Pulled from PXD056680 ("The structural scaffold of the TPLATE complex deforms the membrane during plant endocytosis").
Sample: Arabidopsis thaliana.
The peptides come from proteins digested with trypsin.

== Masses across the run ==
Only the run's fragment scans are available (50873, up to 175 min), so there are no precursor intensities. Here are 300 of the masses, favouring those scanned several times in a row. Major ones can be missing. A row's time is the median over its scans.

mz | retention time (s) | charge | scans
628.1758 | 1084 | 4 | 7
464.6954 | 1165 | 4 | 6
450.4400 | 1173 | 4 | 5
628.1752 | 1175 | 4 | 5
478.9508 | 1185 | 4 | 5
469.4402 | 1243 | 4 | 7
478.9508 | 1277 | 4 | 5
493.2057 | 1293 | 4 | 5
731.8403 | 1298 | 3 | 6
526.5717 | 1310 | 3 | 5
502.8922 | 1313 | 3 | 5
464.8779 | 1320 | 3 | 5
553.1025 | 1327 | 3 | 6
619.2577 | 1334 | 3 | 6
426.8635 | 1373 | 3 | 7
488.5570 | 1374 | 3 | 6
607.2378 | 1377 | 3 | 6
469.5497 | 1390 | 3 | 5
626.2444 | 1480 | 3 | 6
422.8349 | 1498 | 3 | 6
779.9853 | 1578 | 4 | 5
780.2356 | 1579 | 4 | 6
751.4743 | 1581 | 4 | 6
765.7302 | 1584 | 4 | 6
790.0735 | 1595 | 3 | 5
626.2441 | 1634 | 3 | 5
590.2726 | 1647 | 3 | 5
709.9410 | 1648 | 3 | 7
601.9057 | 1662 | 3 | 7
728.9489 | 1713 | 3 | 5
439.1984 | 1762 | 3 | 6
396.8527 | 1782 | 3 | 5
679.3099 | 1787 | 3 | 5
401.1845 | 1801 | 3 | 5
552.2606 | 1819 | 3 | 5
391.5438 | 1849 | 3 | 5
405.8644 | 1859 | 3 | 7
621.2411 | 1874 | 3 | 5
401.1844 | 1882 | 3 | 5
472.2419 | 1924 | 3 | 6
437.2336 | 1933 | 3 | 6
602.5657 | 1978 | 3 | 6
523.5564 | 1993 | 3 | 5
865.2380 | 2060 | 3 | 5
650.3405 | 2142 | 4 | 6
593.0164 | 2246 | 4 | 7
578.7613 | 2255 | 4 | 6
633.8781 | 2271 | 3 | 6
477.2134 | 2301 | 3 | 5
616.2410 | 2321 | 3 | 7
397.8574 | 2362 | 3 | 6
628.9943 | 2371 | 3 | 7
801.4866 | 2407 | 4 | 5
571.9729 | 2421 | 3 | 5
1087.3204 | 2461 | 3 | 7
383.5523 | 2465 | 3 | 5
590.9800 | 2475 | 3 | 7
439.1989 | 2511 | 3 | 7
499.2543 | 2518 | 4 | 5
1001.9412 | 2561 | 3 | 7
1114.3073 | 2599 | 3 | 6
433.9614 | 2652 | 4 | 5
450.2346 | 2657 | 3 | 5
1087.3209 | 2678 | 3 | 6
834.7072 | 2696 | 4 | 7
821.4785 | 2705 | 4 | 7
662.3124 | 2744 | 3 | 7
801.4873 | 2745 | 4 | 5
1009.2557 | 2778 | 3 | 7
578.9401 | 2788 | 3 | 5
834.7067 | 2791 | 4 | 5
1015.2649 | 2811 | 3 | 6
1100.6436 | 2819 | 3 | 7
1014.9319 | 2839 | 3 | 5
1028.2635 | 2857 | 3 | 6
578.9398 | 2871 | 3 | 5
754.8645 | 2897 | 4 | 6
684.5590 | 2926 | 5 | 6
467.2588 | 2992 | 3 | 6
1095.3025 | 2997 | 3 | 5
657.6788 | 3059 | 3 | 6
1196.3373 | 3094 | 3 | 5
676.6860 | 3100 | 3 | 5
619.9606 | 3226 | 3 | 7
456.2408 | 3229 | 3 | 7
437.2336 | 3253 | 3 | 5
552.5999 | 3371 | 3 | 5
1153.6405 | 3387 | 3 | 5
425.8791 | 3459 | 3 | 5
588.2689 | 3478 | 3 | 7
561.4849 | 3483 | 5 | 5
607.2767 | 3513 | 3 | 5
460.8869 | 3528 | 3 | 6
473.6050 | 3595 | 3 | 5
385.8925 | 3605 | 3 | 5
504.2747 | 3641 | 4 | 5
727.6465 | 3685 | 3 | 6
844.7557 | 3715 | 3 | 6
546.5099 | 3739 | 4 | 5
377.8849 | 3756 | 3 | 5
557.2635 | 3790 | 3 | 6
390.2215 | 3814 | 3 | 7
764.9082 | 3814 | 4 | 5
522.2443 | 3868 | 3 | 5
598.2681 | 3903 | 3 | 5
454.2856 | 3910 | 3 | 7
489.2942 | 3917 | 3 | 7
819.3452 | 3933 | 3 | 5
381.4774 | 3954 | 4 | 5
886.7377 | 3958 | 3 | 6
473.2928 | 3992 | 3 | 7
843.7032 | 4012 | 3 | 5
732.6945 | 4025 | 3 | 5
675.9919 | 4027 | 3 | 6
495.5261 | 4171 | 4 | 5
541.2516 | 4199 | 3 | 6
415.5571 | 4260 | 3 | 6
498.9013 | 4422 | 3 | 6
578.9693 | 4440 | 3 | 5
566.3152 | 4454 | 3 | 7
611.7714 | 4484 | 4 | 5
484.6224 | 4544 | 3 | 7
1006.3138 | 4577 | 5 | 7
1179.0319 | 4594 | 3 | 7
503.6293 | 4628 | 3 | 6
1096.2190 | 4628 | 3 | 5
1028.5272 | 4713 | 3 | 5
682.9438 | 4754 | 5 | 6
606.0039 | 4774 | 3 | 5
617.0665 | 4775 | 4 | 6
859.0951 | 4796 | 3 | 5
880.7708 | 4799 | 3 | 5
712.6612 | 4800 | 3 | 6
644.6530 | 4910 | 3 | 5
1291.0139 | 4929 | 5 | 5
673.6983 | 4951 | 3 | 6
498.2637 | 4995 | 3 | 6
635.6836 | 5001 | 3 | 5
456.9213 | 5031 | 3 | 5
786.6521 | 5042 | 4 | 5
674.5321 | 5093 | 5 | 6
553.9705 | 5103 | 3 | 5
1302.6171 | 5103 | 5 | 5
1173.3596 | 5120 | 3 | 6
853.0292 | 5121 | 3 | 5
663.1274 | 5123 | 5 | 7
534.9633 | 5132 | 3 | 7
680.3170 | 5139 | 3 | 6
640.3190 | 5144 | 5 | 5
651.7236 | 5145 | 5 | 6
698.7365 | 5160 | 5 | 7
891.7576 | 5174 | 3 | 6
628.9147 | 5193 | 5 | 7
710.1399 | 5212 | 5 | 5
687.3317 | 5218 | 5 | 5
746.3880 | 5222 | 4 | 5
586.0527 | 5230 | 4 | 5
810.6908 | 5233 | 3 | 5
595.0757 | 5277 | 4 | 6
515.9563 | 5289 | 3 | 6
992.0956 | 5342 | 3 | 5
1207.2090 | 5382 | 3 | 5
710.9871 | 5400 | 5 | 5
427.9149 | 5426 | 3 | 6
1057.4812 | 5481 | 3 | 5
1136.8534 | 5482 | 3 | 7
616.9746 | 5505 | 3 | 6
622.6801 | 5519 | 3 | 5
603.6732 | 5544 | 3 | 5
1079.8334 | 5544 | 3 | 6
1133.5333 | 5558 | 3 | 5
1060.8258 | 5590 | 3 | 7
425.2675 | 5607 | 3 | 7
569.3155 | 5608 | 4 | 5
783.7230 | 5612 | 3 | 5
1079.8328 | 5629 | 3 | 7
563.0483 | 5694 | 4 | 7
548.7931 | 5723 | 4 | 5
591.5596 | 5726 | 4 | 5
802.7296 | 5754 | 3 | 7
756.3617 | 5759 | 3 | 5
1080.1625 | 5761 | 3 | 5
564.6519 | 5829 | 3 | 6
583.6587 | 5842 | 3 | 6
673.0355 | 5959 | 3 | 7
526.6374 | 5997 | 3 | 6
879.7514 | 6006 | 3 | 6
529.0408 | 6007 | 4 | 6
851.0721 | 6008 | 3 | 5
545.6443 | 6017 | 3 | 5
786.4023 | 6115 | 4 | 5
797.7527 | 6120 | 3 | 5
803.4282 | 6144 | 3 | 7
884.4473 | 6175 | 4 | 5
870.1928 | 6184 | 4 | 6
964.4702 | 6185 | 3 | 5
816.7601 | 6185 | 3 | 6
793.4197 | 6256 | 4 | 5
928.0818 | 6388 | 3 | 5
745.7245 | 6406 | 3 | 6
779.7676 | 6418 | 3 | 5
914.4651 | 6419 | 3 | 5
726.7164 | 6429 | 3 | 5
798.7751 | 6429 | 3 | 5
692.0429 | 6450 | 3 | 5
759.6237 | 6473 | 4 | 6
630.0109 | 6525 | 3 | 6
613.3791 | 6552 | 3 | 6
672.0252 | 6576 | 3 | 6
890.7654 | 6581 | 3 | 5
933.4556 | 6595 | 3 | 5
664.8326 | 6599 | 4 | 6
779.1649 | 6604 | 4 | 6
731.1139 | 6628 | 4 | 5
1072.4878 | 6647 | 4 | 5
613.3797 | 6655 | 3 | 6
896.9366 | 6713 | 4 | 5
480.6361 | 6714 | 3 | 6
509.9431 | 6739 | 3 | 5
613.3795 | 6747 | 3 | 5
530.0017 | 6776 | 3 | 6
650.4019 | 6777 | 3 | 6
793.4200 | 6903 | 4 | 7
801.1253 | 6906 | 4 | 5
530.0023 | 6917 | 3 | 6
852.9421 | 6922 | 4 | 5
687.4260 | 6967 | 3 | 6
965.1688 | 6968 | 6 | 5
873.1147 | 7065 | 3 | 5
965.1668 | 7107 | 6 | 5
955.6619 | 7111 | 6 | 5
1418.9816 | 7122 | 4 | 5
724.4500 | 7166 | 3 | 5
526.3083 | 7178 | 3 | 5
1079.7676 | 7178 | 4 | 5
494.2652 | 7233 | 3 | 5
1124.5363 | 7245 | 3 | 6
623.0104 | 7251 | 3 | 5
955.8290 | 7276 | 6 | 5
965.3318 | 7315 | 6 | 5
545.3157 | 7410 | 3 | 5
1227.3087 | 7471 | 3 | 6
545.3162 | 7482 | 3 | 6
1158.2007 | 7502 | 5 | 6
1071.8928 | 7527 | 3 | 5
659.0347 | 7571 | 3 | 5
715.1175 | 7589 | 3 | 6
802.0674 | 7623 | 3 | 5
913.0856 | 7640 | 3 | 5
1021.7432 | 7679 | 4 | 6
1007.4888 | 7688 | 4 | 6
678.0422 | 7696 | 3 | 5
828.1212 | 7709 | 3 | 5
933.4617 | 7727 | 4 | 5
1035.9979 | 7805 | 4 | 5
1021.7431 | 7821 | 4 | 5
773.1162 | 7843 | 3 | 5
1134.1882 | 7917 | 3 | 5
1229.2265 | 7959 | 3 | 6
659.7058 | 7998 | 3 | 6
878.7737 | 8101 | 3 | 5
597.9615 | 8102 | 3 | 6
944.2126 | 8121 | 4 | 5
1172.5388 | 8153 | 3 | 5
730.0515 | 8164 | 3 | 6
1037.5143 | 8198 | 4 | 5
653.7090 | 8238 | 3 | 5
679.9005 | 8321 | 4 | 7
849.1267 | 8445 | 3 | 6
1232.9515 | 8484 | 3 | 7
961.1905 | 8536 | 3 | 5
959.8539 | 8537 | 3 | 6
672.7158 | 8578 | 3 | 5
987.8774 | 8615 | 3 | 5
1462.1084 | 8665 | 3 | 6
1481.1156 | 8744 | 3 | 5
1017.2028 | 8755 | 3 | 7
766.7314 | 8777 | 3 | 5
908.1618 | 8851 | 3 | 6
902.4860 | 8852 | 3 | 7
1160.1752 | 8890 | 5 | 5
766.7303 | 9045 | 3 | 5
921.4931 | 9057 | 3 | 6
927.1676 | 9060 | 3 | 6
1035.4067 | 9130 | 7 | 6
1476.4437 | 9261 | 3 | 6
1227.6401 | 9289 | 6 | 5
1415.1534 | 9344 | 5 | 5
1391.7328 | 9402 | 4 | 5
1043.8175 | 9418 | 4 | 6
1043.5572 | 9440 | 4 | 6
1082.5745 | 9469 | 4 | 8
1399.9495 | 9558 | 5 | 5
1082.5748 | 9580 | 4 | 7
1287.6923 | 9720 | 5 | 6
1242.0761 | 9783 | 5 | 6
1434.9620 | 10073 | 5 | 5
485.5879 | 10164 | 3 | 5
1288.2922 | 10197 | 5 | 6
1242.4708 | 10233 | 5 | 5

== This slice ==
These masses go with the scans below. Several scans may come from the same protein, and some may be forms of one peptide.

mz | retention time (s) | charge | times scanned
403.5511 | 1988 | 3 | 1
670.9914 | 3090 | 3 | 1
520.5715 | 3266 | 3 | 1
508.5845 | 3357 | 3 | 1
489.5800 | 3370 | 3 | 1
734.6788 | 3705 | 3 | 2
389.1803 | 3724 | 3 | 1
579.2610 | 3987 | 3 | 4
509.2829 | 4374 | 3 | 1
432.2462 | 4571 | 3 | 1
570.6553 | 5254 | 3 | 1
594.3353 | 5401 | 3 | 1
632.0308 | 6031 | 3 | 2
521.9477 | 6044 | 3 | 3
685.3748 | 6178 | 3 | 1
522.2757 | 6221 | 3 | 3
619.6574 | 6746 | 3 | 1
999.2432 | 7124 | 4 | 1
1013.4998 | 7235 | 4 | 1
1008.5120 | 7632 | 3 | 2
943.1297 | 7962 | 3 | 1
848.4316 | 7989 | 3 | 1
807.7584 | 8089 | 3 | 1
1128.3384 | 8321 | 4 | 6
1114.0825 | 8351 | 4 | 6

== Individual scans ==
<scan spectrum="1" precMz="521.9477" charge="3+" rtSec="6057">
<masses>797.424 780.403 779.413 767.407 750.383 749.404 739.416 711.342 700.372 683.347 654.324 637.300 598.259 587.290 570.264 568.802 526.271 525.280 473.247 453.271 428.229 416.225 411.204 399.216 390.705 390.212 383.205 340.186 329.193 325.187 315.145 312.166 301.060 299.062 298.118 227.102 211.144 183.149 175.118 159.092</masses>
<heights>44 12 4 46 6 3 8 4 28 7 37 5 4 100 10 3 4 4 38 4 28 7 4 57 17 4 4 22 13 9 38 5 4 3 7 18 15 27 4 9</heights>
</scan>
Possible peptides:
  WQIPEIPLNGSPGR (prob. 99%)
Source protein: hypothetical protein (AXX17_At5g56720, A0A178UDG0)
Matched peaks:
* 175.12 = y1
* 329.19 = y3
* 416.23 = y4
* 473.25 = y5
* 587.29 = y6
* 700.37 = y7
* 797.42 = y8
* 399.22 = y8^2
* 568.80 = y11^2
* 315.15 = b2
* 428.23 = b3
* 525.28 = b4
* 654.32 = b5
* 767.41 = b6
* 312.17 = y3-NH3
* 570.26 = y6-NH3
* 683.35 = y7-NH3
* 779.41 = y8-H2O
* 780.40 = y8-NH3
* 390.21 = y8-H2O^2
* 390.71 = y8-NH3^2
* 298.12 = b2-NH3
* 411.20 = b3-NH3
* 637.30 = b5-NH3
* 749.40 = b6-H2O
* 750.38 = b6-NH3
* 739.42 = a6
* 183.15 = internal IP-CO
* 211.14 = internal IP
* 227.10 = internal PE
* 325.19 = internal PLN
* 340.19 = internal IPE
* 453.27 = internal IPEI
* 159.09 = W immonium

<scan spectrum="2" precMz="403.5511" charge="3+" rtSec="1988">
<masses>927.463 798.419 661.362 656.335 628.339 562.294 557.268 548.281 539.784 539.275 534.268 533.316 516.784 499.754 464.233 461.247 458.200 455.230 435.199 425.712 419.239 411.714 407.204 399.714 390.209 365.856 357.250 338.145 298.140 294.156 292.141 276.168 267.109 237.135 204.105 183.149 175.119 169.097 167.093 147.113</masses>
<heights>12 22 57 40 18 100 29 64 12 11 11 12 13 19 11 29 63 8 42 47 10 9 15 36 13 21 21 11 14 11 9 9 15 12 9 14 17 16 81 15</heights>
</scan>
Possible peptides:
  IPAEHVTATNR (prob. 99%)
Source protein: hypothetical protein (AT9943_LOCUS18664, A0A7G2F6T4)
Matched peaks:
* 175.12 = y1
* 390.21 = y3
* 461.25 = y4
* 562.29 = y5
* 661.36 = y6
* 798.42 = y7
* 399.71 = y7^2
* 927.46 = y8
* 464.23 = y8^2
* 499.75 = y9^2
* 365.86 = y10^3
* 548.28 = b5
* 455.23 = y8-H2O^2
* 539.28 = y10-H2O^2
* 183.15 = a2
* 169.10 = internal PA
* 237.14 = internal HV
* 267.11 = internal EH
* 298.14 = internal PAE
* 338.15 = internal AEH
* 435.20 = internal PAEH
* 534.27 = internal PAEHV

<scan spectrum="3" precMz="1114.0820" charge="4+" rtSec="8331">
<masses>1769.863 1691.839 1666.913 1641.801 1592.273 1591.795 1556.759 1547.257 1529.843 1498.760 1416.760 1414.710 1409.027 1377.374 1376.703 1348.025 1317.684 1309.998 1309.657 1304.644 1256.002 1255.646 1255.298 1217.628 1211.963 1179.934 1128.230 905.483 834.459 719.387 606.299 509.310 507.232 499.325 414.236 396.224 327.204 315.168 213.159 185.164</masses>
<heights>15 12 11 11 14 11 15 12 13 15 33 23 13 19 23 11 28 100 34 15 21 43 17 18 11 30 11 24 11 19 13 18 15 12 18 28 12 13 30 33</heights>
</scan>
Possible peptides:
  LVNSIYILGVTVADHDNSINVFEC[+57.0215]IHIVNQAVSVIVTAC[+57.0215]R (prob. 90%)
Source protein: hypothetical protein (AXX17_At5g56720, A0A178UDG0)
Matched peaks:
* 507.23 = y4
* 606.30 = y5
* 719.39 = y6
* 905.48 = y8
* 1317.68 = y12
* 1416.76 = y13
* 1529.84 = y14
* 1666.91 = y15
* 1179.93 = y32^3
* 1217.63 = y33^3
* 1255.30 = y34^3
* 1309.66 = y35^3
* 213.16 = b2
* 327.20 = b3
* 414.24 = b4
* 1547.26 = y27-NH3^2
* 396.22 = b4-H2O
* 509.31 = b5-H2O
* 185.16 = a2
* 315.17 = internal NSI
* 1310.00 = y35^3+i

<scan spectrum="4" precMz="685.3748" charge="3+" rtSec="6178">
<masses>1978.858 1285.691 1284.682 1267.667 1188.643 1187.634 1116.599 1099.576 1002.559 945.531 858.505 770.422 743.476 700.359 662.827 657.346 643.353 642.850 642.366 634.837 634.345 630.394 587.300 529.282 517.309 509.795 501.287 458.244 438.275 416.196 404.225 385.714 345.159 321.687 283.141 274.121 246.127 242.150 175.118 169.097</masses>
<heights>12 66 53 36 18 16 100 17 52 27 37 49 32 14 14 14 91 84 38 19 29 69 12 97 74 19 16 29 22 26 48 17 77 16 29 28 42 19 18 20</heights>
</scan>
Possible peptides:
  C[+57.0215]LALALQPANGSDILLQTR (prob. 99%)
Source protein: hypothetical protein (AXX17_At5g56720, A0A178UDG0)
Matched peaks:
* 175.12 = y1
* 404.23 = y3
* 517.31 = y4
* 630.39 = y5
* 743.48 = y6
* 858.51 = y7
* 945.53 = y8
* 1002.56 = y9
* 1116.60 = y10
* 1187.63 = y11
* 1284.68 = y12
* 642.85 = y12^2
* 274.12 = b2
* 345.16 = b3
* 458.24 = b4
* 529.28 = b5
* 642.37 = b6
* 770.42 = b7
* 1099.58 = y10-NH3
* 1267.67 = y12-NH3
* 246.13 = a2
* 501.29 = a5
* 169.10 = internal PA
* 242.15 = internal LQ
* 283.14 = internal PAN
* 643.35 = y12^2+i
* 1188.64 = y11+i
* 1285.69 = y12+i

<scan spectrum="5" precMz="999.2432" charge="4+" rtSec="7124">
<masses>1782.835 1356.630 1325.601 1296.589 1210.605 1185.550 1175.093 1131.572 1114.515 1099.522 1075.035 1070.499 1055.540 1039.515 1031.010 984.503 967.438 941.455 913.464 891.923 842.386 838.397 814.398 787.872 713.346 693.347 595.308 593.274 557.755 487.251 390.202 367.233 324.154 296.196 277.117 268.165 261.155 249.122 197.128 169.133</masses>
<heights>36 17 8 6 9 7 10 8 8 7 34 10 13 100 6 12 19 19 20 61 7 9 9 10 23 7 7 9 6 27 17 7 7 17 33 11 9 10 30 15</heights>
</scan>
Possible peptides:
  FELPPETVAAGDEFAASLAPVVPESEQLKEEPEPENK (prob. 99%)
Source protein: hypothetical protein (AXX17_At5g56720, A0A178UDG0)
Matched peaks:
* 261.16 = y2
* 842.39 = y7
* 1099.52 = y9
* 1782.84 = y15
* 891.92 = y15^2
* 941.46 = y16^2
* 1039.52 = y18^2
* 693.35 = y18^3
* 1075.04 = y19^2
* 1131.57 = y20^2
* 1175.09 = y21^2
* 1210.61 = y22^2
* 277.12 = b2
* 390.20 = b3
* 487.25 = b4
* 713.35 = b6
* 814.40 = b7
* 913.46 = b8
* 984.50 = b9
* 1055.54 = b10
* 1356.63 = b13
* 1031.01 = y18-NH3^2
* 249.12 = a2
* 169.13 = internal PV-CO
* 197.13 = internal PV
* 268.17 = internal APV
* 296.20 = internal PVV
* 324.15 = internal PPE
* 367.23 = internal APVV
* 595.31 = internal PPETVA

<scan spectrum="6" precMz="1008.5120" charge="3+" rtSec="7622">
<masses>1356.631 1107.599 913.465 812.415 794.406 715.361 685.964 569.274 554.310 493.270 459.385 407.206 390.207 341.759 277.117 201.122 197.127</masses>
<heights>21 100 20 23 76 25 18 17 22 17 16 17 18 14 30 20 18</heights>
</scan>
Possible peptides:
  FELPPETVAAGDEFAASLAPVVPES[-18.0106]EQLK (prob. 15%)
  FELPPETVAAGDEFAASLAPVVPE[-18.0106]SEQLK (prob. 10%)
  FELPPETVAAGDEFAASLAPVVPESE[-18.0106]QLK (prob. 10%)
Source protein: hypothetical protein (AXX17_At5g56720, A0A178UDG0), if the peptide is right
Matched peaks (best match):
* 715.36 = y6
* 812.42 = y7
* 1107.60 = y10
* 554.31 = y10^2
* 277.12 = b2
* 390.21 = b3
* 913.47 = b8
* 1356.63 = b13
* 794.41 = y7-H2O
* 197.13 = internal PV
* 201.12 = internal TV

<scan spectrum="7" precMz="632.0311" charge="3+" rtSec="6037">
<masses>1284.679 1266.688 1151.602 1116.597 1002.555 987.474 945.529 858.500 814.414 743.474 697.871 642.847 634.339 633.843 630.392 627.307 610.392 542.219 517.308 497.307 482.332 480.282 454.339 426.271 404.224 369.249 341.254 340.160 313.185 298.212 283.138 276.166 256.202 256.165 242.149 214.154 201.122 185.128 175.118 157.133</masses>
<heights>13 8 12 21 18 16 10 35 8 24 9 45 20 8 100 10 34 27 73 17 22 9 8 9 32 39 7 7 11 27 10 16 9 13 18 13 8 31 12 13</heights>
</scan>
Compared with scan 4, the neutral mass is about 160.03 Da lighter. Shared peaks include that scan's y5, y6, y7, y8, y9, y10, y12 and y12^2. Shifted by that mass: that scan's b3 to 185.13 (b2 here), b4 to 298.21 (b3 here), b5 to 369.25 (b4 here), b6 to 482.33 (b5 here), b7 to 610.39 (b6 here).
Possible peptides:
  LALALQPANGSDILLQTR (prob. 99%)
Source protein: hypothetical protein (AXX17_At5g56720, A0A178UDG0)
Matched peaks:
* 175.12 = y1
* 276.17 = y2
* 404.22 = y3
* 517.31 = y4
* 630.39 = y5
* 743.47 = y6
* 858.50 = y7
* 945.53 = y8
* 1002.56 = y9
* 1116.60 = y10
* 1284.68 = y12
* 642.85 = y12^2
* 185.13 = b2
* 298.21 = b3
* 369.25 = b4
* 482.33 = b5
* 610.39 = b6
* 1151.60 = b12
* 633.84 = y12-H2O^2
* 634.34 = y12-NH3^2
* 697.87 = y13-H2O^2
* 157.13 = a2
* 341.25 = a4
* 454.34 = a5
* 214.15 = internal LQ-CO
* 242.15 = internal LQ
* 256.17 = internal ALA
* 283.14 = internal PAN
* 313.19 = internal ALQ
* 340.16 = internal PANG
* 426.27 = internal LALQ
* 542.22 = internal PANGSD

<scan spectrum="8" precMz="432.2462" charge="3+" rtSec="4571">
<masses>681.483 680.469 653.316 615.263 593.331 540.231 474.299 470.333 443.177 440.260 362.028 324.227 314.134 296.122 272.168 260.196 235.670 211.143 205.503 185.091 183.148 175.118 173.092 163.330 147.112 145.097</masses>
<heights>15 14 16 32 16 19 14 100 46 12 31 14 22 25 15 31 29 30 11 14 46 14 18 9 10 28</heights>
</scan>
Possible peptides:
  TAPSEEPIPILK (prob. 90%)
Source protein: hypothetical protein (AXX17_At5g56720, A0A178UDG0)
Matched peaks:
* 147.11 = y1
* 260.20 = y2
* 470.33 = y4
* 235.67 = y4^2
* 680.47 = y6
* 173.09 = b2
* 615.26 = b6
* 145.10 = a2
* 183.15 = internal PI-CO
* 185.09 = internal PS
* 211.14 = internal PI
* 296.12 = internal PSE-H2O
* 314.13 = internal PSE
* 324.23 = internal IPI
* 443.18 = internal PSEE
* 540.23 = internal PSEEP
* 653.32 = internal PSEEPI

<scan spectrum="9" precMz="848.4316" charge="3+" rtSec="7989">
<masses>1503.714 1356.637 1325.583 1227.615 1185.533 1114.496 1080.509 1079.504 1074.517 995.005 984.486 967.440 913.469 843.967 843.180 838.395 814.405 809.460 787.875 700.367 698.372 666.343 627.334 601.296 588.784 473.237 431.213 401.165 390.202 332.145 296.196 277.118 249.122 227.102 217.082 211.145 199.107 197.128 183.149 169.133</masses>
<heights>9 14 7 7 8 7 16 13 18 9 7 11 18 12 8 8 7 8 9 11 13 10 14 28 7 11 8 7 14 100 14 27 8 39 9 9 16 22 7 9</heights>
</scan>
Relative to scan 5, the neutral mass is about 1450.67 Da lighter. Recurring here: scan 5's b2, b3, b7, b8 and b13.
Possible peptides:
  FELPPETVAAGDEFAASLAPVVPES (prob. 90%)
Source protein: hypothetical protein (AXX17_At5g56720, A0A178UDG0)
Matched peaks:
* 332.15 = y3
* 431.21 = y4
* 627.33 = y6
* 698.37 = y7
* 277.12 = b2
* 390.20 = b3
* 814.41 = b7
* 913.47 = b8
* 1356.64 = b13
* 1503.71 = b14
* 217.08 = y2-H2O
* 249.12 = a2
* 169.13 = internal PV-CO
* 183.15 = internal LP-CO
* 197.13 = internal PV
* 199.11 = internal PE-CO
* 211.15 = internal LP
* 227.10 = internal PE
* 296.20 = internal PVV

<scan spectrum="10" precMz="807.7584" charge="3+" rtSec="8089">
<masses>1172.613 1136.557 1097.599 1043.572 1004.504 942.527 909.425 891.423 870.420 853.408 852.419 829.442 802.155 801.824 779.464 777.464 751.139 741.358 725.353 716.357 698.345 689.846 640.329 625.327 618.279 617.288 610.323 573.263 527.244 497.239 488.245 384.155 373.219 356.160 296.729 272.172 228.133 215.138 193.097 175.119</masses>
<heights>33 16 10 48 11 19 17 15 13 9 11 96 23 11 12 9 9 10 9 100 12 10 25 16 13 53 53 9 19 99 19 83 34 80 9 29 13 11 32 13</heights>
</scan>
Possible peptides:
  [+57.0215]-YYILPDSLNLETLLVEDTPR (prob. 70%)
Source protein: Small nuclear ribonucleoprotein SmD1a (SMD1A, Q9SSF1) (or a close relative), if the peptide is right
Matched peaks:
* 175.12 = y1
* 272.17 = y2
* 373.22 = y3
* 488.25 = y4
* 617.29 = y5
* 716.36 = y6
* 829.44 = y7
* 942.53 = y8
* 1043.57 = y9
* 1172.61 = y10
* 384.16 = b2
* 497.24 = b3
* 610.32 = b4
* 1136.56 = b9
* 698.35 = y6-H2O
* 891.42 = b7-H2O
* 1004.50 = b8-H2O
* 193.10 = a1
* 356.16 = a2
* 215.14 = internal TL
* 228.13 = internal LN
* 527.24 = internal PDSLN
* 640.33 = internal PDSLNL

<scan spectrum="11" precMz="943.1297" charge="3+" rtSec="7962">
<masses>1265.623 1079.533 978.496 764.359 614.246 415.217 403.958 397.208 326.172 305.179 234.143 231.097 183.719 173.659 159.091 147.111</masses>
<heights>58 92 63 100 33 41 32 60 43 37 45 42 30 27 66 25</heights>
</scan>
Possible peptides:
  ETLALLC[+57.0215]TFAQGEQWTTLC[+57.0215]DALASK (prob. 90%)
Source protein: Protein transport protein SEC31 homolog B (SEC31B, Q8L611)
Matched peaks:
* 147.11 = y1
* 234.14 = y2
* 305.18 = y3
* 764.36 = y7
* 978.50 = y9
* 1079.53 = y10
* 1265.62 = y11
* 231.10 = b2
* 415.22 = b4
* 326.17 = b3-H2O
* 397.21 = b4-H2O
* 159.09 = W immonium

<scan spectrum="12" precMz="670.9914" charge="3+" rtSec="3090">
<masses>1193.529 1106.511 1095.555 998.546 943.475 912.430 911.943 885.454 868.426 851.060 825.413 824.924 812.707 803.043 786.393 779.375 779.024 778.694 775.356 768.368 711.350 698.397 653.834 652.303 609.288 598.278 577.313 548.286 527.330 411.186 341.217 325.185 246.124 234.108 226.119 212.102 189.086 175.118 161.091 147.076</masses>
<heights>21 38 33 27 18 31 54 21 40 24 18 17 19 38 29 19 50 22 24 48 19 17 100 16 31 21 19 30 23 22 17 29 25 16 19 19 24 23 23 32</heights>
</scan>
Possible peptides:
  TSSSLNDPNPNWSNRPPK (prob. 99%)
Source protein: Multiple organellar RNA editing factor 8, chloroplastic/mitochondrial (MORF8, Q9LKA5)
Matched peaks:
* 341.22 = y3
* 698.40 = y6
* 548.29 = y9^2
* 653.83 = y11^2
* 711.35 = y12^2
* 768.37 = y13^2
* 868.43 = y15^2
* 911.94 = y16^2
* 189.09 = b2
* 161.09 = a2

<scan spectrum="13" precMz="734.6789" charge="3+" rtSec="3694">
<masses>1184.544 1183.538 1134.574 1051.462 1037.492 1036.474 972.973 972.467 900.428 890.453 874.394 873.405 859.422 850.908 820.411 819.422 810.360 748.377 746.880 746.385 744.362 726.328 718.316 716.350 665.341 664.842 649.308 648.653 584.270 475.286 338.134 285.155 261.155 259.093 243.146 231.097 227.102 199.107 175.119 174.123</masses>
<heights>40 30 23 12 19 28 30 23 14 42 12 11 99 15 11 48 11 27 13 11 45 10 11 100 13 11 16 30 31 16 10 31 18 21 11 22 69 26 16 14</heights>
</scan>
Possible peptides:
  EEPEPENKDPFAASE[+57.0215]TINK (prob. 75%)
Source protein: hypothetical protein (AXX17_At5g56720, A0A178UDG0), if the peptide is right
Matched peaks:
* 261.16 = y2
* 475.29 = y4
* 748.38 = y6
* 819.42 = y7
* 890.45 = y8
* 1134.57 = y10
* 859.42 = y15^2
* 972.47 = y17^2
* 648.65 = y17^3
* 259.09 = b2
* 243.15 = y2-H2O
* 850.91 = y15-NH3^2
* 338.13 = b3-H2O
* 231.10 = a2
* 584.27 = internal PENKD
* 972.97 = y17^2+i

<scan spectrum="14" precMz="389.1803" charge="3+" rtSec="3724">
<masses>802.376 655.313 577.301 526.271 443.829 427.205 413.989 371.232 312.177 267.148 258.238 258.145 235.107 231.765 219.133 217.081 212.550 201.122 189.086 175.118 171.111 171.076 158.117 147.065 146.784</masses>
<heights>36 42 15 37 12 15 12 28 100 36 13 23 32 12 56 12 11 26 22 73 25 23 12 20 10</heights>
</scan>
Possible peptides:
  TDFFEVDHR (prob. 99%)
Source protein: hypothetical protein (AXX17_At5g56720, A0A178UDG0)
Matched peaks:
* 175.12 = y1
* 312.18 = y2
* 427.21 = y3
* 526.27 = y4
* 655.31 = y5
* 802.38 = y6
* 217.08 = b2
* 189.09 = a2

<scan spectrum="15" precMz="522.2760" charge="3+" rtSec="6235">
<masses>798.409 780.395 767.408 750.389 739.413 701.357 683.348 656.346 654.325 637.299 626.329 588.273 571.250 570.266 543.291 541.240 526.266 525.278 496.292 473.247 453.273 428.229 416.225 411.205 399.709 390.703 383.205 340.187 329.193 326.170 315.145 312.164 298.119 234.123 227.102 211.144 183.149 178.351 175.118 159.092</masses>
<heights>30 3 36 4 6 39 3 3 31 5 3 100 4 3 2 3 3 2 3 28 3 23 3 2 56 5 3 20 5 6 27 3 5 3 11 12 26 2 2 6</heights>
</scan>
Compared with scan 1, the neutral mass is about 0.98 Da heavier. Shared peaks include that scan's b3, b4, b5, b6, y1, y3, y4 and y5. Moved by the same mass, divided by the ion's charge: scan 1's y6 to 588.27, y7 to 701.36, y8 to 798.41, y8^2 to 399.71.
Possible peptides:
  WQIPEIPLN[+0.9840]GSPGR (prob. 99%)
Source protein: hypothetical protein (AXX17_At5g56720, A0A178UDG0)
Matched peaks:
* 175.12 = y1
* 329.19 = y3
* 416.23 = y4
* 473.25 = y5
* 588.27 = y6
* 701.36 = y7
* 798.41 = y8
* 399.71 = y8^2
* 315.15 = b2
* 428.23 = b3
* 525.28 = b4
* 654.33 = b5
* 767.41 = b6
* 312.16 = y3-NH3
* 570.27 = y6-H2O
* 571.25 = y6-NH3
* 683.35 = y7-H2O
* 780.40 = y8-H2O
* 390.70 = y8-H2O^2
* 298.12 = b2-NH3
* 411.21 = b3-NH3
* 637.30 = b5-NH3
* 750.39 = b6-NH3
* 626.33 = a5
* 739.41 = a6
* 183.15 = internal IP-CO
* 211.14 = internal IP
* 227.10 = internal PE
* 326.17 = internal PLN[+0.9840]
* 340.19 = internal IPE
* 453.27 = internal IPEI
* 159.09 = W immonium

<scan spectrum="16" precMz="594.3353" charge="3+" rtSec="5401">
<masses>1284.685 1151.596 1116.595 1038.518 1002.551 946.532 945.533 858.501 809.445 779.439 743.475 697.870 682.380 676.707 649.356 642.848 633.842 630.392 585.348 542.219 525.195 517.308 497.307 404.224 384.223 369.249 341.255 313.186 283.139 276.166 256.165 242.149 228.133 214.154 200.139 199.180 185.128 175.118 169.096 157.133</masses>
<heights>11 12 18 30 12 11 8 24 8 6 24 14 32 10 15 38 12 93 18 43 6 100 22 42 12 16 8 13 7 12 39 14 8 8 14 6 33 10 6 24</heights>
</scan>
Relative to scan 7, the neutral mass is about 113.09 Da lighter. The peaks in common include that scan's y5, y6, y7, y8, y9, y10, y12 and y12^2. Moved by the same mass: that scan's b3 to 185.13 (b2 here), b4 to 256.17 (b3 here), b5 to 369.25 (b4 here), b6 to 497.31 (b5 here), b12 to 1038.52 (b11 here).
Possible peptides:
  ALALQPANGSDILLQTR (prob. 99%)
Source protein: hypothetical protein (AXX17_At5g56720, A0A178UDG0)
Matched peaks:
* 175.12 = y1
* 276.17 = y2
* 404.22 = y3
* 517.31 = y4
* 630.39 = y5
* 743.48 = y6
* 858.50 = y7
* 945.53 = y8
* 1002.55 = y9
* 1116.60 = y10
* 1284.69 = y12
* 642.85 = y12^2
* 185.13 = b2
* 256.17 = b3
* 369.25 = b4
* 497.31 = b5
* 779.44 = b8
* 1038.52 = b11
* 1151.60 = b12
* 633.84 = y12-H2O^2
* 697.87 = y13-H2O^2
* 157.13 = a2
* 341.26 = a4
* 169.10 = internal PA
* 214.15 = internal LQ-CO
* 242.15 = internal LQ
* 283.14 = internal PAN
* 313.19 = internal ALQ
* 542.22 = internal PANGSD

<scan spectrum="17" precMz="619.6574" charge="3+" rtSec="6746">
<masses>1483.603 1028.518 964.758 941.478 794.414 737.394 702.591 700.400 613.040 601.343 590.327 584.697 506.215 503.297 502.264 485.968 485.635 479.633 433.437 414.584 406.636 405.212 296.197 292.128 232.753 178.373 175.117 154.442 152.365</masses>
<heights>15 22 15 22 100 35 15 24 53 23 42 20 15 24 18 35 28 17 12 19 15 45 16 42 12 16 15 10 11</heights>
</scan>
Possible peptides:
  [+57.0215]-AYLPVVESFGFSSQLR (prob. 75%)
Source protein: Elongation factor 2 (LOS1, Q9ASR1), if the peptide is right
Matched peaks:
* 175.12 = y1
* 503.30 = y4
* 590.33 = y5
* 737.39 = y6
* 794.41 = y7
* 941.48 = y8
* 1028.52 = y9
* 292.13 = b2
* 405.21 = b3
* 502.26 = b4
* 601.34 = b5
* 700.40 = b6
* 296.20 = internal PVV

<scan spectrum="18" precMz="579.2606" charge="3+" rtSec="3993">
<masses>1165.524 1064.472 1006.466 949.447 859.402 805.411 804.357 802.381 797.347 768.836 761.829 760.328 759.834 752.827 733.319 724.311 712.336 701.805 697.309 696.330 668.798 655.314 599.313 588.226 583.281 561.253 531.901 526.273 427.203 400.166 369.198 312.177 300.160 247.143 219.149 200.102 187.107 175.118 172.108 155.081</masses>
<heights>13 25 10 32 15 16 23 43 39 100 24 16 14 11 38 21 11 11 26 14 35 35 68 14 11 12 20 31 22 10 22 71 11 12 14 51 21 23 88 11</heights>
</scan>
Against scan 14, this peptide measures about 570.24 Da heavier. The peaks in common include that scan's y1, y2, y3, y4, y5 and y6.
Possible peptides:
  [+57.0215]-AAAEGNTDFFEVDHR (prob. 85%)
Source protein: hypothetical protein (AXX17_At5g56720, A0A178UDG0)
Matched peaks:
* 175.12 = y1
* 312.18 = y2
* 427.20 = y3
* 526.27 = y4
* 655.31 = y5
* 802.38 = y6
* 949.45 = y7
* 1064.47 = y8
* 1165.52 = y9
* 668.80 = y11^2
* 733.32 = y12^2
* 768.84 = y13^2
* 804.36 = y14^2
* 200.10 = b2
* 724.31 = y12-H2O^2
* 759.83 = y13-H2O^2
* 760.33 = y13-NH3^2
* 172.11 = a2

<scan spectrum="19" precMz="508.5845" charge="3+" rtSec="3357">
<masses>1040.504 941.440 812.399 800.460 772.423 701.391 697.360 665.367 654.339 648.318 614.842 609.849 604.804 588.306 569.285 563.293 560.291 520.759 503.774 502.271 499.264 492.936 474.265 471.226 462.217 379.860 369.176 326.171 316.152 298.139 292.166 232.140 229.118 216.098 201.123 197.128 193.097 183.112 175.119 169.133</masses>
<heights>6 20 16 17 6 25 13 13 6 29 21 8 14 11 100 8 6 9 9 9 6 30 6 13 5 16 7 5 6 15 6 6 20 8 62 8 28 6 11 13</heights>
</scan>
Possible peptides:
  DLSAPVEGSH[+57.0215]LEGR (prob. 70%)
Source protein: hypothetical protein (AT9943_LOCUS18664, A0A7G2F6T4), if the peptide is right
Matched peaks:
* 175.12 = y1
* 232.14 = y2
* 474.27 = y4
* 812.40 = y7
* 941.44 = y8
* 471.23 = y8^2
* 1040.50 = y9
* 520.76 = y9^2
* 569.29 = y10^2
* 604.80 = y11^2
* 648.32 = y12^2
* 229.12 = b2
* 316.15 = b3
* 462.22 = y8-H2O^2
* 298.14 = b3-H2O
* 369.18 = b4-H2O
* 201.12 = a2
* 169.13 = internal PV-CO
* 197.13 = internal PV
* 326.17 = internal PVE

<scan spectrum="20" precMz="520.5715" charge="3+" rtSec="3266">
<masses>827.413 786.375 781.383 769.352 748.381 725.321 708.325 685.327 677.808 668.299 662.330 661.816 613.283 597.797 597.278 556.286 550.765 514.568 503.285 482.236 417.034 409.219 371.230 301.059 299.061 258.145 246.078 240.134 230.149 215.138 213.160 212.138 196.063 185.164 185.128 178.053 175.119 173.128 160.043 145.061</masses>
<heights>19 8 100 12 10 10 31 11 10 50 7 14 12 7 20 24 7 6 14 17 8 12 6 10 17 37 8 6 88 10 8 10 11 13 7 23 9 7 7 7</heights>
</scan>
Possible peptides:
  GSGEEKE[+57.0215]TEFSFR (prob. 50%)
  GSGEEK[+57.0215]ETEFSFR (prob. 10%)
  GSGEE[+57.0215]KETEFSFR (prob. 5%)
  GSGE[+57.0215]EKETEFSFR (prob. 5%)
Source protein: hypothetical protein (AXX17_At5g56720, A0A178UDG0), if the peptide is right
Matched peaks (best match):
* 175.12 = y1
* 409.22 = y3
* 556.29 = y4
* 685.33 = y5
* 786.38 = y6
* 550.77 = y8^2
* 708.33 = y11^2
* 145.06 = b2
* 668.30 = y5-NH3
* 769.35 = y6-NH3
* 514.57 = parent-H2O^3

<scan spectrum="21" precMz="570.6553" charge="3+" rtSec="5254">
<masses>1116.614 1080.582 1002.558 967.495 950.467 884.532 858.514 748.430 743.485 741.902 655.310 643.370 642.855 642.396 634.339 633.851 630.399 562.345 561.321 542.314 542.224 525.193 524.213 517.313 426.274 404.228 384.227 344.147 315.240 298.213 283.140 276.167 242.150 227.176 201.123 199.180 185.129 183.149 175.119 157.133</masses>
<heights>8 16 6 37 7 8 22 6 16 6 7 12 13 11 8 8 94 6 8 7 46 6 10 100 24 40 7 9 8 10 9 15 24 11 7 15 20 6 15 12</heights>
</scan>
Against scan 16, the neutral mass is about 71.04 Da lighter. Recurring here: scan 16's y3, y4, y5, y6, y7, y9, y10 and y12^2. Moved by the same mass: scan 16's b3 to 185.13 (b2 here), b4 to 298.21 (b3 here), b5 to 426.27 (b4 here), b11 to 967.50 (b10 here).
Possible peptides:
  LALQPANGSDILLQTR (prob. 99%)
Source protein: hypothetical protein (AXX17_At5g56720, A0A178UDG0)
Matched peaks:
* 175.12 = y1
* 276.17 = y2
* 404.23 = y3
* 517.31 = y4
* 630.40 = y5
* 743.49 = y6
* 858.51 = y7
* 1002.56 = y9
* 1116.61 = y10
* 642.86 = y12^2
* 185.13 = b2
* 298.21 = b3
* 426.27 = b4
* 967.50 = b10
* 1080.58 = b11
* 633.85 = y12-H2O^2
* 634.34 = y12-NH3^2
* 950.47 = b10-NH3
* 157.13 = a2
* 199.18 = internal IL-CO
* 227.18 = internal IL
* 242.15 = internal LQ
* 283.14 = internal PAN
* 542.22 = internal PANGSD

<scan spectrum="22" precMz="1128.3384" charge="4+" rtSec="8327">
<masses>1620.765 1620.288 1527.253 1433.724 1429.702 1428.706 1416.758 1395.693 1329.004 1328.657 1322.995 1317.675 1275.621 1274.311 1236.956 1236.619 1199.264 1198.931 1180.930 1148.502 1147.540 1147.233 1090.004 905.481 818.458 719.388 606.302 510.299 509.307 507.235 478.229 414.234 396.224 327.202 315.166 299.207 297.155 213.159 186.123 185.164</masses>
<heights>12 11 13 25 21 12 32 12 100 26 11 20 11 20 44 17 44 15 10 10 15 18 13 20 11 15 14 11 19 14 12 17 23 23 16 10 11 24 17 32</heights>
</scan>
Possible peptides:
  LVNSIYILGVTVADH[+57.0215]DNSINVFEC[+57.0215]IHIVNQAVSVIVTAC[+57.0215]R (prob. 20%)
  LVNSIYILGVTVADHDNSINVFEC[+57.0215]IH[+57.0215]IVNQAVSVIVTAC[+57.0215]R (prob. 15%)
Source protein: hypothetical protein (AXX17_At5g56720, A0A178UDG0), if the peptide is right
Matched peaks (best match):
* 507.24 = y4
* 606.30 = y5
* 719.39 = y6
* 818.46 = y7
* 905.48 = y8
* 1317.68 = y12
* 1416.76 = y13
* 1429.70 = y25^2
* 1198.93 = y32^3
* 1236.62 = y33^3
* 1274.31 = y34^3
* 1328.66 = y35^3
* 213.16 = b2
* 327.20 = b3
* 414.23 = b4
* 396.22 = b4-H2O
* 509.31 = b5-H2O
* 510.30 = b5-NH3
* 185.16 = a2
* 299.21 = a3
* 297.16 = internal NSI-H2O
* 315.17 = internal NSI
* 478.23 = internal NSIY
* 1199.26 = y32^3+i
* 1236.96 = y33^3+i

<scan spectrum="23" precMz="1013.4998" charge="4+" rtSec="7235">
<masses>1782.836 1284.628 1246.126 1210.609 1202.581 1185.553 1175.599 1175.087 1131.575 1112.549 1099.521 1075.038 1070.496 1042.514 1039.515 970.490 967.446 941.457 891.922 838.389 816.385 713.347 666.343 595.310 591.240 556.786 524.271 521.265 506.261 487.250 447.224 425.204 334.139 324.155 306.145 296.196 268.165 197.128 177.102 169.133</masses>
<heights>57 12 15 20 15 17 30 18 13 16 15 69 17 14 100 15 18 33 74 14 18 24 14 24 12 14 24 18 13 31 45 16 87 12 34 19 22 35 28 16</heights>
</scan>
Possible peptides:
  [+57.0215]-FELPPETVAAGDEFAASLAPVVPESEQLKEEPEPENK (prob. 30%)
  FE[+57.0215]LPPETVAAGDEFAASLAPVVPESEQLKEEPEPENK (prob. 10%)
Source protein: hypothetical protein (AXX17_At5g56720, A0A178UDG0), if the peptide is right
Matched peaks (best match):
* 487.25 = y4
* 713.35 = y6
* 1099.52 = y9
* 1782.84 = y15
* 891.92 = y15^2
* 941.46 = y16^2
* 1039.52 = y18^2
* 1075.04 = y19^2
* 1131.58 = y20^2
* 1175.09 = y21^2
* 1210.61 = y22^2
* 1246.13 = y23^2
* 334.14 = b2
* 447.22 = b3
* 970.49 = b8
* 1112.55 = b10
* 177.10 = a1
* 306.15 = a2
* 169.13 = internal PV-CO
* 197.13 = internal PV
* 268.17 = internal APV
* 296.20 = internal PVV
* 324.16 = internal PPE
* 425.20 = internal PPET
* 524.27 = internal PPETV
* 595.31 = internal PPETVA

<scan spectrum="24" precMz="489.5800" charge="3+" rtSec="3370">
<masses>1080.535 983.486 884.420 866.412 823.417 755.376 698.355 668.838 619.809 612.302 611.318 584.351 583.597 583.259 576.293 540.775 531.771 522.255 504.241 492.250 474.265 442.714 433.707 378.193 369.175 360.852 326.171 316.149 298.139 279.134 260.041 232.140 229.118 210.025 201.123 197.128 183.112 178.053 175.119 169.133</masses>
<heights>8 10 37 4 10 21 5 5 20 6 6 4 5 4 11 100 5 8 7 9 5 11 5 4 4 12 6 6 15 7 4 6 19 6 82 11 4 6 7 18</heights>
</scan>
Possible peptides:
  DLSAPVEGSHLEGR (prob. 99%)
Source protein: hypothetical protein (AT9943_LOCUS18664, A0A7G2F6T4)
Matched peaks:
* 175.12 = y1
* 232.14 = y2
* 474.27 = y4
* 698.36 = y6
* 755.38 = y7
* 378.19 = y7^2
* 884.42 = y8
* 442.71 = y8^2
* 983.49 = y9
* 492.25 = y9^2
* 1080.54 = y10
* 540.78 = y10^2
* 576.29 = y11^2
* 619.81 = y12^2
* 229.12 = b2
* 316.15 = b3
* 866.41 = y8-H2O
* 433.71 = y8-H2O^2
* 531.77 = y10-H2O^2
* 298.14 = b3-H2O
* 369.18 = b4-H2O
* 201.12 = a2
* 169.13 = internal PV-CO
* 197.13 = internal PV
* 326.17 = internal PVE

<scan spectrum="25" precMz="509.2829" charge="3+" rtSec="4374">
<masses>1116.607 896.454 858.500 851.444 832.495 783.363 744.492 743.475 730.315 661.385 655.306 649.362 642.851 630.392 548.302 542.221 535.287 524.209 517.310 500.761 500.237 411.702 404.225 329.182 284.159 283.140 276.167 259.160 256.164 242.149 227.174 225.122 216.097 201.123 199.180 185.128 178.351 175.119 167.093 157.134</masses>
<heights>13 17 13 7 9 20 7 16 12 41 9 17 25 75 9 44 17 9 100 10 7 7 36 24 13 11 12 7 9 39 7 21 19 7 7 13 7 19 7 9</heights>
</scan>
Relative to scan 21, the neutral mass is about 184.12 Da lighter. The peaks in common include scan 21's y2, y3, y4, y5, y6, y7, y10 and y12^2. Shifted by that mass: scan 21's b10 to 783.36 (b8 here), b11 to 896.45 (b9 here).
Possible peptides:
  LQPANGSDILLQTR (prob. 99%)
Source protein: hypothetical protein (AXX17_At5g56720, A0A178UDG0)
Matched peaks:
* 175.12 = y1
* 276.17 = y2
* 404.23 = y3
* 517.31 = y4
* 259.16 = y4^2
* 630.39 = y5
* 743.48 = y6
* 858.50 = y7
* 1116.61 = y10
* 642.85 = y12^2
* 242.15 = b2
* 783.36 = b8
* 896.45 = b9
* 225.12 = b2-NH3
* 199.18 = internal IL-CO
* 227.17 = internal IL
* 283.14 = internal PAN
* 542.22 = internal PANGSD

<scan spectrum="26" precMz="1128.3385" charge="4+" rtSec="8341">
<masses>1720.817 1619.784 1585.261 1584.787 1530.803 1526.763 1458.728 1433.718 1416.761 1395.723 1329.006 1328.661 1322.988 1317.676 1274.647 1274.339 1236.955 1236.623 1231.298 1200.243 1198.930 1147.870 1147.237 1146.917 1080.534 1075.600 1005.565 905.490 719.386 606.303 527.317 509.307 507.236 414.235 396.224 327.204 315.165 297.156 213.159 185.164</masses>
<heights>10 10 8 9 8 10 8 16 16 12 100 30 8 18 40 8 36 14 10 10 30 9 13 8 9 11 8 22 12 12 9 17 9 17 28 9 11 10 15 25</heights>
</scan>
Possible peptides:
  LVNSIYILGVTVADH[+57.0215]DNSINVFEC[+57.0215]IHIVNQAVSVIVTAC[+57.0215]R (prob. 15%)
  LVNSIYILGVTVADHDNSINVFEC[+57.0215]IH[+57.0215]IVNQAVSVIVTAC[+57.0215]R (prob. 15%)
Source protein: hypothetical protein (AXX17_At5g56720, A0A178UDG0), if the peptide is right
Matched peaks (best match):
* 507.24 = y4
* 606.30 = y5
* 719.39 = y6
* 905.49 = y8
* 1075.60 = y10
* 1317.68 = y12
* 1416.76 = y13
* 1526.76 = y26^2
* 1619.78 = y28^2
* 1146.92 = y30^3
* 1198.93 = y32^3
* 1236.62 = y33^3
* 1274.34 = y34^3
* 1328.66 = y35^3
* 213.16 = b2
* 327.20 = b3
* 414.24 = b4
* 527.32 = b5
* 396.22 = b4-H2O
* 509.31 = b5-H2O
* 185.16 = a2
* 297.16 = internal NSI-H2O
* 315.17 = internal NSI
* 1236.96 = y33^3+i
* 1329.01 = y35^3+i

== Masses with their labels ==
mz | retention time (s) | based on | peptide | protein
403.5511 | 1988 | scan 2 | IPAEHVTATNR | hypothetical protein (A0A7G2F6T4)
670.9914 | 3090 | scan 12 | TSSSLNDPNPNWSNRPPK | MORF8
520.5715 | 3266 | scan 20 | GSGEEKE[+57.0215]TEFSFR (only a guess) | hypothetical protein (A0A178UDG0), if the peptide is right
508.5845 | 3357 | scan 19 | DLSAPVEGSH[+57.0215]LEGR (uncertain) | hypothetical protein (A0A7G2F6T4), if the peptide is right
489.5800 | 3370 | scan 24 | DLSAPVEGSHLEGR | hypothetical protein (A0A7G2F6T4)
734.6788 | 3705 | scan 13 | EEPEPENKDPFAASE[+57.0215]TINK (uncertain) | hypothetical protein (A0A178UDG0), if the peptide is right
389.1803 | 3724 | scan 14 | TDFFEVDHR | hypothetical protein (A0A178UDG0)
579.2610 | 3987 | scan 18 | [+57.0215]-AAAEGNTDFFEVDHR | hypothetical protein (A0A178UDG0)
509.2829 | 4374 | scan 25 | LQPANGSDILLQTR | hypothetical protein (A0A178UDG0)
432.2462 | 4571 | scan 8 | TAPSEEPIPILK | hypothetical protein (A0A178UDG0)
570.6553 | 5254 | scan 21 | LALQPANGSDILLQTR | hypothetical protein (A0A178UDG0)
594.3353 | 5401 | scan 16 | ALALQPANGSDILLQTR | hypothetical protein (A0A178UDG0)
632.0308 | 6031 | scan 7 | LALALQPANGSDILLQTR | hypothetical protein (A0A178UDG0)
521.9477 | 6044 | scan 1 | WQIPEIPLNGSPGR | hypothetical protein (A0A178UDG0)
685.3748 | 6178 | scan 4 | C[+57.0215]LALALQPANGSDILLQTR | hypothetical protein (A0A178UDG0)
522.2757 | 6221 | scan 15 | WQIPEIPLN[+0.9840]GSPGR | hypothetical protein (A0A178UDG0)
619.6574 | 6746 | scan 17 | [+57.0215]-AYLPVVESFGFSSQLR (uncertain) | LOS1, if the peptide is right
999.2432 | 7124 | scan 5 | FELPPETVAAGDEFAASLAPVVPESEQLKEEPEPENK | hypothetical protein (A0A178UDG0)
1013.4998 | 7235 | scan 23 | [+57.0215]-FELPPETVAAGDEFAASLAPVVPESEQLKEEPEPENK (only a guess) | hypothetical protein (A0A178UDG0), if the peptide is right
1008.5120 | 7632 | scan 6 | FELPPETVAAGDEFAASLAPVVPES[-18.0106]EQLK (only a guess) | hypothetical protein (A0A178UDG0), if the peptide is right
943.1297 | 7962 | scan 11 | ETLALLC[+57.0215]TFAQGEQWTTLC[+57.0215]DALASK | SEC31B
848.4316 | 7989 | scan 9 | FELPPETVAAGDEFAASLAPVVPES | hypothetical protein (A0A178UDG0)
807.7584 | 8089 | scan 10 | [+57.0215]-YYILPDSLNLETLLVEDTPR (uncertain) | SMD1A (or a close relative), if the peptide is right
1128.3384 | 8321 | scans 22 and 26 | LVNSIYILGVTVADH[+57.0215]DNSINVFEC[+57.0215]IHIVNQAVSVIVTAC[+57.0215]R (only a guess) | hypothetical protein (A0A178UDG0), if the peptide is right
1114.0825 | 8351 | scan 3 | LVNSIYILGVTVADHDNSINVFEC[+57.0215]IHIVNQAVSVIVTAC[+57.0215]R | hypothetical protein (A0A178UDG0)

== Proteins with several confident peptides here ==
- Scans 1, 3, 4, 5, 7, 8, 9, 14, 15, 16, 18, 21 and 25: 12 peptides of hypothetical protein (AXX17_At5g56720, A0A178UDG0). These scans cover residues 3-21, 109-148, 234-270, 486-497, 571-584 and 623-637 of its 646 residues. Scans 6, 13, 20, 22, 23 and 26 may belong here too.
- Scans 2 and 24: 2 peptides of hypothetical protein (AT9943_LOCUS18664, A0A7G2F6T4). These scans cover residues 324-337 and 606-616 of its 966 residues. Scan 19 may belong here too.